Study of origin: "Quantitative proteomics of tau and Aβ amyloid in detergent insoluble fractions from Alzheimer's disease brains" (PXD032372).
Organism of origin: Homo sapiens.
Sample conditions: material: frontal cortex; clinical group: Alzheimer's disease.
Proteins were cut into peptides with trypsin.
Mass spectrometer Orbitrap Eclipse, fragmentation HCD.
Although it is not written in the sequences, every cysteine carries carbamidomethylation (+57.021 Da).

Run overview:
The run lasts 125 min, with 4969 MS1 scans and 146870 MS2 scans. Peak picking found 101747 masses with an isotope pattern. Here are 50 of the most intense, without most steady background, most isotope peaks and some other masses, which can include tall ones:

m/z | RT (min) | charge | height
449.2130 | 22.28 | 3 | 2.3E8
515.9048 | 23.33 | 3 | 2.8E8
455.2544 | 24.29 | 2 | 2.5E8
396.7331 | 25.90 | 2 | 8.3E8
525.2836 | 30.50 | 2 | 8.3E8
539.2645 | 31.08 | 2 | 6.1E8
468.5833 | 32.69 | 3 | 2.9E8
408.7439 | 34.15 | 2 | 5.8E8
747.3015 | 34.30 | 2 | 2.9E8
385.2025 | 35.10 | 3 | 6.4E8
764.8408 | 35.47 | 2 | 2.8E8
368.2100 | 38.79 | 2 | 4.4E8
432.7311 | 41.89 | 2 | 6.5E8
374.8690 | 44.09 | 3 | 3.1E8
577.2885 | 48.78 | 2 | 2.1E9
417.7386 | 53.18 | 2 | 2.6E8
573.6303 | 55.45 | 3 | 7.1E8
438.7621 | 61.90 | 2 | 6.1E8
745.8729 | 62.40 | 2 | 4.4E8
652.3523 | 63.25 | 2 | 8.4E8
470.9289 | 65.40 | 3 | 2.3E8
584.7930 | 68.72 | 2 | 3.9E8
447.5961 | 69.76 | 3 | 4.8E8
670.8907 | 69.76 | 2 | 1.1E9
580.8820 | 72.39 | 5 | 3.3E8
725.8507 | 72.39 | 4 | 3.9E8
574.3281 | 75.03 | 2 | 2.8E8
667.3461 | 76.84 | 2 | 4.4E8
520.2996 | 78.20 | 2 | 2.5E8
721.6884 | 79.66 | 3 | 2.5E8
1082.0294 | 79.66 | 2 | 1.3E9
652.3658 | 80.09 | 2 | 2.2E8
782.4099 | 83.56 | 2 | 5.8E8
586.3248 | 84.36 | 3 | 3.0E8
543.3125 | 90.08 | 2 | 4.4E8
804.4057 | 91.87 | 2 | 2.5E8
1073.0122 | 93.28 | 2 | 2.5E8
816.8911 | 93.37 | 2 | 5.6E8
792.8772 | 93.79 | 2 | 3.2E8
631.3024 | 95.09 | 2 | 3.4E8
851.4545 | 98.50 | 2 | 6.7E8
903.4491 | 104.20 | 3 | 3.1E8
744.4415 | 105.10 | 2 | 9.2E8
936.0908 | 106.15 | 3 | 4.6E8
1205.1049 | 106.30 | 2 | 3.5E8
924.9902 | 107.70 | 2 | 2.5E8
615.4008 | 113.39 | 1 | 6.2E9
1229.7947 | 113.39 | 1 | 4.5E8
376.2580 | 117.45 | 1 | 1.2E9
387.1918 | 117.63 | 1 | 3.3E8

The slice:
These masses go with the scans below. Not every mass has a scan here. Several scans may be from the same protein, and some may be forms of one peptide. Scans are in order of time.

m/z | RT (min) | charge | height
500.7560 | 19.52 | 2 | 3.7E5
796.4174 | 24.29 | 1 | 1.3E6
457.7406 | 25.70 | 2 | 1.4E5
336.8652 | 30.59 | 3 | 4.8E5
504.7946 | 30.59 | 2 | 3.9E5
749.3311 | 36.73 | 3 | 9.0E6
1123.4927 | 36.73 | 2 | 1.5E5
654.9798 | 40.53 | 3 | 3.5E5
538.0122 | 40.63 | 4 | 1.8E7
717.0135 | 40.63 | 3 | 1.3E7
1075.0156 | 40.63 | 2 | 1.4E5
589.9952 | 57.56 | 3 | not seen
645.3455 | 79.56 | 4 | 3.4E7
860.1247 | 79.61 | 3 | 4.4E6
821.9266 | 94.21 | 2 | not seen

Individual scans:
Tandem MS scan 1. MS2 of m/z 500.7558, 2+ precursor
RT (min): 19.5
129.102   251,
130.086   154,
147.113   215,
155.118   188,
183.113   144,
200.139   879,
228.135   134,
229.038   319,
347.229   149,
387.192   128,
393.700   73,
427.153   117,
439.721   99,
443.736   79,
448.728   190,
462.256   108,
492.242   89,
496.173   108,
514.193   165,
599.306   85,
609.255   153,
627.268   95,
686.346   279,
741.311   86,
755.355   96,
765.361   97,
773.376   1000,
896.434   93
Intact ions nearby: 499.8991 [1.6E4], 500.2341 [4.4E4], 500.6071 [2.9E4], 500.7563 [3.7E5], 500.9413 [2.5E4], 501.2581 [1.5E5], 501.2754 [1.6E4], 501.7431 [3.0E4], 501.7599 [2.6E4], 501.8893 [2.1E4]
ID: NLSSHDSIK
Certainty: very high
Lower-ranked matches: nothing close
Ions assigned: {"y1+": 147.113, "y3+": 347.229, "y4+": 462.256, "y5+": 599.306, "y6+": 686.346, "y7+": 773.376, "y7++": 387.192, "y8++": 443.736, "b2+": 228.135, "b7+": 741.311, "y1-H2O+": 129.102, "y1-NH3+": 130.086, "y7-H2O+": 755.355, "a2+": 200.139, "parent-NH3++": 492.242}

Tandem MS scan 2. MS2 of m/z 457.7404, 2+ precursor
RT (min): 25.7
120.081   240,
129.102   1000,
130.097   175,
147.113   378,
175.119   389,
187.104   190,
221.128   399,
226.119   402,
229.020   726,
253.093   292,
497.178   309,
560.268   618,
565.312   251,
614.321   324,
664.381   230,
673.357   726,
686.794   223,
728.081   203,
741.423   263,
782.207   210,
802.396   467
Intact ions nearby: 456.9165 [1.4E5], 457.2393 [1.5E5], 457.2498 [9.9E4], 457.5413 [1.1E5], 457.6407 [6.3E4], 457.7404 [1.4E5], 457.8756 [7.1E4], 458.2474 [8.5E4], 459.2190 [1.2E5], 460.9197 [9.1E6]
ID: no reliable match

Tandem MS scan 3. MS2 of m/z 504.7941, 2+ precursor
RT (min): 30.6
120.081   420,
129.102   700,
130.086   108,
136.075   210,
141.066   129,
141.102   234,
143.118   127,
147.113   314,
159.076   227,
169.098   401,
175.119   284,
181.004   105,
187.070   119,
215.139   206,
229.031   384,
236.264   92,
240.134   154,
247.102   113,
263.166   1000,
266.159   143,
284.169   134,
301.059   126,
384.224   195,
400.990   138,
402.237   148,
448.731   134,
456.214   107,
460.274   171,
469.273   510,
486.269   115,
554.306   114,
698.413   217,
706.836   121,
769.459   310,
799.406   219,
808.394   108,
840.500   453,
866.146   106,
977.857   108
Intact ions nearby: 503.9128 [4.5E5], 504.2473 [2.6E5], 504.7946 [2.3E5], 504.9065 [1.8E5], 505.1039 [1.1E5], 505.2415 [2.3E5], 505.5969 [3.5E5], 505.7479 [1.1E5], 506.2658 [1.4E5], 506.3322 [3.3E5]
ID: APAATSILHK
Certainty: very high
Lower-ranked matches: nothing close
Ions assigned: {"y1+": 147.113, "y2+": 284.169, "y6+": 698.413, "y7+": 769.459, "y8+": 840.500, "y9++": 469.273, "b2+": 169.098, "b3+": 240.134, "y1-H2O+": 129.102, "y1-NH3+": 130.086, "y2-H2O+": 266.159, "y9-H2O++": 460.274, "a2+": 141.102}

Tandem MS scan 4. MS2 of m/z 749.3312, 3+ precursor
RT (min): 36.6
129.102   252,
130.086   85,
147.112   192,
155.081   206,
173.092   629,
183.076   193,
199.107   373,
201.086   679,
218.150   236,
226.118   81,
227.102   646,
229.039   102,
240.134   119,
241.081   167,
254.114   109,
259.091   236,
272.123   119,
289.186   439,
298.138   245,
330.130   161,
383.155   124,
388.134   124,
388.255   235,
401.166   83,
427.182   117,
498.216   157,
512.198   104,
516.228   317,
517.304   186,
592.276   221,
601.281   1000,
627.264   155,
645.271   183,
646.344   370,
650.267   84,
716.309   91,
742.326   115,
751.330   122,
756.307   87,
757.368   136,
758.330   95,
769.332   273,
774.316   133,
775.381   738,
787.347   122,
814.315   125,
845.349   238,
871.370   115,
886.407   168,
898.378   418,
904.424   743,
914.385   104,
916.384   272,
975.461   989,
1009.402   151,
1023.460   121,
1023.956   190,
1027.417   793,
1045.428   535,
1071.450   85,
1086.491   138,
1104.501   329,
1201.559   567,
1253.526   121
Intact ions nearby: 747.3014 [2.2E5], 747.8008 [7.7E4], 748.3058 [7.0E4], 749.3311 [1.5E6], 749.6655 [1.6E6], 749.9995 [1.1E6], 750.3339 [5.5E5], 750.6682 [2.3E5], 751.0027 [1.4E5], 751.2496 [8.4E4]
ID: EAAEEKEEEPEAEEEEVAAK
Certainty: very high
Lower-ranked matches: nothing close
Ions assigned: {"y1+": 147.112, "y2+": 218.150, "y3+": 289.186, "y4+": 388.255, "y6+": 646.344, "y7+": 775.381, "y8+": 904.424, "y9+": 975.461, "y10+": 1104.501, "y11+": 1201.559, "y11++": 601.281, "y18++": 1023.460, "b2+": 201.086, "b3+": 272.123, "b4+": 401.166, "b7+": 787.347, "b8+": 916.384, "b9+": 1045.428, "y1-H2O+": 129.102, "y1-NH3+": 130.086, "y7-H2O+": 757.368, "y8-H2O+": 886.407, "y10-H2O+": 1086.491, "y11-H2O++": 592.276, "b2-H2O+": 183.076, "b3-H2O+": 254.114, "b4-H2O+": 383.155, "b5-H2O+": 512.198, "b7-H2O+": 769.332, "b8-H2O+": 898.378, "b9-H2O+": 1027.417, "b11-H2O++": 627.264, "a2+": 173.092, "internal EP-CO": 199.107, "internal EP": 227.102, "internal EE-H2O": 241.081, "internal EE": 259.091, "internal PEA": 298.138, "internal AEE": 330.130, "internal EEE": 388.134, "internal EPEA": 427.182, "internal EEKE": 516.228, "y18++ isotope": 1023.956}

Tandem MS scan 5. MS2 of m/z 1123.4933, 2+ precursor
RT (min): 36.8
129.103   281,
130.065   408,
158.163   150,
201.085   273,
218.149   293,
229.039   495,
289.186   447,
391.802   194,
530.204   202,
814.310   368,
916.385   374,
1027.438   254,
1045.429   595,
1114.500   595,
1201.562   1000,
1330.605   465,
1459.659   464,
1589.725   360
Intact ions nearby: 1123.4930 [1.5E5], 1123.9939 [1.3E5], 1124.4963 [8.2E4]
Same neutral mass as scan 4, at another charge and at about the same time. Shared peaks include scan 4's b2+, b8+, b9+, y2+, y3+ and y11+.
ID: EAAEEKEEEPEAEEEEVAAK
Certainty: high
Lower-ranked matches: nothing close
Ions assigned: {"y2+": 218.149, "y3+": 289.186, "y11+": 1201.562, "y12+": 1330.605, "y13+": 1459.659, "b2+": 201.085, "b5+": 530.204, "b8+": 916.385, "b9+": 1045.429, "y1-H2O+": 129.103, "b9-H2O+": 1027.438, "parent-H2O++": 1114.500}

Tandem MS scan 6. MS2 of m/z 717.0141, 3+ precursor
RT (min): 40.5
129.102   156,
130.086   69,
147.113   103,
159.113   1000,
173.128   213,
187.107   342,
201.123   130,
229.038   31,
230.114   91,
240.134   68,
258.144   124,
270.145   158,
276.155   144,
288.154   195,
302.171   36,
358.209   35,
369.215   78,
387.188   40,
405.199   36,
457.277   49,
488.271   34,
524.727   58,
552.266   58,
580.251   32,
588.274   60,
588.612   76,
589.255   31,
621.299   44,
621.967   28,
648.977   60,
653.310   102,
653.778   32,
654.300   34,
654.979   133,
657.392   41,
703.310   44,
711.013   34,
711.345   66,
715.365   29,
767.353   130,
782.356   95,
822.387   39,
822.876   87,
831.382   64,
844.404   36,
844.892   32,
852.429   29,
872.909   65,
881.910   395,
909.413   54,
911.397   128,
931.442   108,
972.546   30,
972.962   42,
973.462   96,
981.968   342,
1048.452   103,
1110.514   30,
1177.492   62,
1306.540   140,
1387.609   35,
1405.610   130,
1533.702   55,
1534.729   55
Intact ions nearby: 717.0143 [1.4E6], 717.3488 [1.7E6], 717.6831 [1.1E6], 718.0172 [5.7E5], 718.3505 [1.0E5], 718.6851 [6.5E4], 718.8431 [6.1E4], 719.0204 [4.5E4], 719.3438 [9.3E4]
ID: SVTVTQKVEEHEETFEEK
Certainty: very high
Lower-ranked matches: nothing close
Ions assigned: {"y1+": 147.113, "y2+": 276.155, "y3+": 405.199, "y4+": 552.266, "y5+": 653.310, "y6+": 782.356, "y7+": 911.397, "y8+": 1048.452, "y8++": 524.727, "y9+": 1177.492, "y9++": 589.255, "y10+": 1306.540, "y10++": 653.778, "y11+": 1405.610, "y11++": 703.310, "y12+": 1533.702, "y12++": 767.353, "y13++": 831.382, "y14++": 881.910, "y15++": 931.442, "y15+++": 621.299, "y16++": 981.968, "y16+++": 654.979, "b2+": 187.107, "b3+": 288.154, "b5+": 488.271, "b9+": 972.546, "y1-H2O+": 129.102, "y1-NH3+": 130.086, "y2-H2O+": 258.144, "y3-H2O+": 387.188, "y9-H2O++": 580.251, "y11-H2O+": 1387.609, "y13-H2O++": 822.387, "y13-NH3++": 822.876, "y16-H2O++": 972.962, "y16-NH3++": 973.462, "b3-H2O+": 270.145, "b4-H2O+": 369.215, "a2+": 159.113, "parent-H2O+++": 711.013, "parent-NH3+++": 711.345, "internal VT-CO": 173.128, "internal VT": 201.123, "internal TQ": 230.114, "internal TVT": 302.171, "internal TQK": 358.209, "internal VTQK": 457.277}

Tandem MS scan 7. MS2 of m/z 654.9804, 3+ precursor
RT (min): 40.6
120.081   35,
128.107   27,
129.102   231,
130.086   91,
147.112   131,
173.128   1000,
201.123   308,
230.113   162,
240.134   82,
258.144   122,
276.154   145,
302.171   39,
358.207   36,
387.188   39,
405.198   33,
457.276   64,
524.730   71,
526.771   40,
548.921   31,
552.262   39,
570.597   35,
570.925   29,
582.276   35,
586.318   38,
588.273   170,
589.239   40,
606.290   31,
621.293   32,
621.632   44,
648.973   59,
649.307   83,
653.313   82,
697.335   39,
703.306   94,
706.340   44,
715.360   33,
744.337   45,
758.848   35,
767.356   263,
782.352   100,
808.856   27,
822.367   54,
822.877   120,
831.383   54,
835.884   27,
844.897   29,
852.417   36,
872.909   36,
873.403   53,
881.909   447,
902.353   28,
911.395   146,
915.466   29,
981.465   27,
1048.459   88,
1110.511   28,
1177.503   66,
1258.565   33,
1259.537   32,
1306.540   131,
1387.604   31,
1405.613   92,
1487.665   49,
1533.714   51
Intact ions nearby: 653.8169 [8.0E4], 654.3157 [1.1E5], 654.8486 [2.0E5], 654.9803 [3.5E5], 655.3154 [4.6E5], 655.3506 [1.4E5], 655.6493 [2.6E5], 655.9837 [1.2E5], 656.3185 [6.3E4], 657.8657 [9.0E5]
Relative to scan 6, this peptide measures about 186.10 Da lighter. Recurring here: scan 6's y10+, y11+, y11++, y12+, y12++, y13++, y14++ and y15+++. Moved by the same mass: that scan's b5+ to 302.171 (b3+ here).
ID: TVTQKVEEHEETFEEK
Certainty: very high
Lower-ranked matches: nothing close
Ions assigned: {"y1+": 147.112, "y2+": 276.154, "y3+": 405.198, "y4+": 552.262, "y5+": 653.313, "y6+": 782.352, "y7+": 911.395, "y8+": 1048.459, "y8++": 524.730, "y9+": 1177.503, "y10+": 1306.540, "y11+": 1405.613, "y11++": 703.306, "y12+": 1533.714, "y12++": 767.356, "y13++": 831.383, "y14++": 881.909, "y14+++": 588.273, "y15+++": 621.293, "b2+": 201.123, "b3+": 302.171, "b8+": 915.466, "b9++": 526.771, "b12++": 706.340, "y1-H2O+": 129.102, "y1-NH3+": 130.086, "y2-H2O+": 258.144, "y3-H2O+": 387.188, "y11-H2O+": 1387.604, "y12-NH3++": 758.848, "y13-NH3++": 822.877, "y14-H2O++": 872.909, "y14-NH3++": 873.403, "b12-H2O++": 697.335, "b14-NH3++": 835.884, "a2+": 173.128, "parent-H2O+++": 648.973, "parent-NH3+++": 649.307, "internal TQ": 230.113, "internal TQK": 358.207, "internal VTQK": 457.276, "immonium F": 120.081, "y15+++ isotope": 621.632}

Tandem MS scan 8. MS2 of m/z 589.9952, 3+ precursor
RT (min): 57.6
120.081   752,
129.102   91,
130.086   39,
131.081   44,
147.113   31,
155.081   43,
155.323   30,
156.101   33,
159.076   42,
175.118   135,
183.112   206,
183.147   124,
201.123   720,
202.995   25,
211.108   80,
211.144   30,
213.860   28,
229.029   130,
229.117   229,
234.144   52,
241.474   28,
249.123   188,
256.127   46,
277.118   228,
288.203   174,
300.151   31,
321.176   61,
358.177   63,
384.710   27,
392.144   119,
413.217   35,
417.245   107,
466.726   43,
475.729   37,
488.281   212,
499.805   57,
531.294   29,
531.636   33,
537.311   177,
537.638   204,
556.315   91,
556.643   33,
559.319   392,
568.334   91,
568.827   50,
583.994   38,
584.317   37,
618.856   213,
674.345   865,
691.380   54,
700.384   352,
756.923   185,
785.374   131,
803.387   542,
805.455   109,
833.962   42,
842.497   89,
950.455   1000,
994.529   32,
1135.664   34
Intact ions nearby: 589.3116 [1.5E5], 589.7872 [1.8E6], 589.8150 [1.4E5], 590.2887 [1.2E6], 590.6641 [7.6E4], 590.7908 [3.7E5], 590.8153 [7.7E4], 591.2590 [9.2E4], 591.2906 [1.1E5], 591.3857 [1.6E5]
ID: TGPLYTHRPPITISSK
Certainty: very high
Lower-ranked matches: nothing close
Ions assigned: {"y1+": 147.113, "y2+": 234.144, "y3+": 321.176, "y8+": 842.497, "y9++": 499.805, "y10+": 1135.664, "y10++": 568.334, "y11++": 618.856, "y12++": 700.384, "y13++": 756.923, "y14++": 805.455, "y15++": 833.962, "y15+++": 556.315, "b2+": 159.076, "b3+": 256.127, "y1-H2O+": 129.102, "y1-NH3+": 130.086, "y10-H2O++": 559.319, "y12-H2O++": 691.380, "a2+": 131.081, "parent-H2O+++": 583.994, "parent-NH3+++": 584.317}

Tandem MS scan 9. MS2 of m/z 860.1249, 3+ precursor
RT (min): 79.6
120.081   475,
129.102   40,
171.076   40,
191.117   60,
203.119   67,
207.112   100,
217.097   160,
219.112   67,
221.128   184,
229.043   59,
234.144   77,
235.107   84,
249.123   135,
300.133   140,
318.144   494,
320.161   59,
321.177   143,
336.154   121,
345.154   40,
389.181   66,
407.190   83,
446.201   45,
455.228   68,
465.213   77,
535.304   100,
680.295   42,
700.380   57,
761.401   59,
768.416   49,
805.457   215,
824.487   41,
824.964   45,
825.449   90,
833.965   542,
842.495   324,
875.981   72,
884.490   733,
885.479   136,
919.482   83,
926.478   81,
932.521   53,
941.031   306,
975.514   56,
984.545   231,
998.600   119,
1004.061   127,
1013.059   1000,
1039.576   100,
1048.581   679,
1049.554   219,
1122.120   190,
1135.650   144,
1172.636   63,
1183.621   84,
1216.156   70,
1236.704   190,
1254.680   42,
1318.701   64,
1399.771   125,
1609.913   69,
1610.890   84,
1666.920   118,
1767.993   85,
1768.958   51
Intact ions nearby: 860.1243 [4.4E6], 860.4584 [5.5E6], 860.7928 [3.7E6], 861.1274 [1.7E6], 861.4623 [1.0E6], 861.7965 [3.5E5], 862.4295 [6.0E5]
Against scan 8, the neutral mass is about 810.39 Da heavier. Recurring here: that scan's y2+, y3+, y8+, y10+, y12++, y14++ and y15++.
ID: FSTFAGSITGPLYTHRPPITISSK
Certainty: very high
Lower-ranked matches: nothing close
Ions assigned: {"y2+": 234.144, "y3+": 321.177, "y5+": 535.304, "y8+": 842.495, "y9+": 998.600, "y10+": 1135.650, "y11+": 1236.704, "y12+": 1399.771, "y12++": 700.380, "y14+": 1609.913, "y14++": 805.457, "y15+": 1666.920, "y15++": 833.965, "y16+": 1767.993, "y16++": 884.490, "y17++": 941.031, "y18++": 984.545, "y19++": 1013.059, "y20++": 1048.581, "y21++": 1122.120, "y22++": 1172.636, "y23++": 1216.156, "b2+": 235.107, "b3+": 336.154, "y1-H2O+": 129.102, "y8-H2O+": 824.487, "y15-H2O++": 824.964, "y15-NH3++": 825.449, "y16-NH3++": 875.981, "y17-NH3++": 932.521, "y19-H2O++": 1004.061, "y20-H2O++": 1039.576, "b2-H2O+": 217.097, "b3-H2O+": 318.144, "b4-H2O+": 465.213, "b7-H2O+": 680.295, "a2+": 207.112, "internal FA-CO": 191.117, "internal FA": 219.112, "internal TF-CO": 221.128, "internal TF": 249.123, "internal TFA": 320.161, "internal STFA": 407.190, "internal PLYTHR": 768.416, "immonium F": 120.081}

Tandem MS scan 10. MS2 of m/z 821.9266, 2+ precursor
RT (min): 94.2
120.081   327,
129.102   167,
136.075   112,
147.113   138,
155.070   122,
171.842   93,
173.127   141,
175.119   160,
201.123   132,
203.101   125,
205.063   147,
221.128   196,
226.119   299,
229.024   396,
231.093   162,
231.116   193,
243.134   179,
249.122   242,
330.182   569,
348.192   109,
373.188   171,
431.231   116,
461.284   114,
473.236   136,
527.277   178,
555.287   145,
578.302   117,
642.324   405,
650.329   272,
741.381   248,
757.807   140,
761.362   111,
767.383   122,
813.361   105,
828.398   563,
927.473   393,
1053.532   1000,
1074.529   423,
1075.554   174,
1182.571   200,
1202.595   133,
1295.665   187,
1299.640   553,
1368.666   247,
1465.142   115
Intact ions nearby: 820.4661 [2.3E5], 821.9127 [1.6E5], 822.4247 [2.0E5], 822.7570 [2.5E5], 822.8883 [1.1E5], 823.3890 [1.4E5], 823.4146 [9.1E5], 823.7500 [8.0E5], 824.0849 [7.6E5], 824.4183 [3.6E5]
ID: FTVLEPNTVSFNFK
Certainty: very high
Lower-ranked matches: nothing close
Ions assigned: {"y1+": 147.113, "y4+": 555.287, "y5+": 642.324, "y6+": 741.381, "y9+": 1053.532, "y9++": 527.277, "y10+": 1182.571, "y11+": 1295.665, "b2+": 249.122, "b3+": 348.192, "b4+": 461.284, "y1-H2O+": 129.102, "b2-H2O+": 231.116, "b3-H2O+": 330.182, "a2+": 221.128, "internal TV-CO": 173.127, "internal TV": 201.123, "internal LE": 243.134, "immonium F": 120.081}
Another precursor seems to contribute: TELPQFVSYFQQR/2 at m/z 821.91, with y1+ 175.119, y4+ 578.302, y6+ 828.398, y7+ 927.473, y8+ 1074.529, y9+ 1202.595, y10+ 1299.640

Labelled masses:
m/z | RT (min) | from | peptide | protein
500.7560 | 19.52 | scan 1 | NLSSHDSIK | CTNND1
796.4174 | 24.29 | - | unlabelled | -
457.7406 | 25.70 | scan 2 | unlabelled | -
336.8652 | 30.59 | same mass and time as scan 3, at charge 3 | APAATSILHK | MRTFA
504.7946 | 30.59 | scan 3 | APAATSILHK | MRTFA
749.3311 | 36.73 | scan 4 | EAAEEKEEEPEAEEEEVAAK | NEFM
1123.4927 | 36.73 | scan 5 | EAAEEKEEEPEAEEEEVAAK | NEFM
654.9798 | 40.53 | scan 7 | TVTQKVEEHEETFEEK | NEFM
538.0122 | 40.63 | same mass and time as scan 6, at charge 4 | SVTVTQKVEEHEETFEEK | NEFM
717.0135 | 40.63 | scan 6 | SVTVTQKVEEHEETFEEK | NEFM
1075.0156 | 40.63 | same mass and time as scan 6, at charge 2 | SVTVTQKVEEHEETFEEK | NEFM
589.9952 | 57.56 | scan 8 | TGPLYTHRPPITISSK | NEFM
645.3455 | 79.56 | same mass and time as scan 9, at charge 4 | FSTFAGSITGPLYTHRPPITISSK | NEFM
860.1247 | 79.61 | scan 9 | FSTFAGSITGPLYTHRPPITISSK | NEFM
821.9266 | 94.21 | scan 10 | FTVLEPNTVSFNFK | MTMR6

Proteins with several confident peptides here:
- Scans 4, 5, 6, 7, 8 and 9: 5 peptides of Neurofilament medium polypeptide (NEFM, P07197). These scans cover residues 412-435, 490-509 and 876-893 of its 916 residues.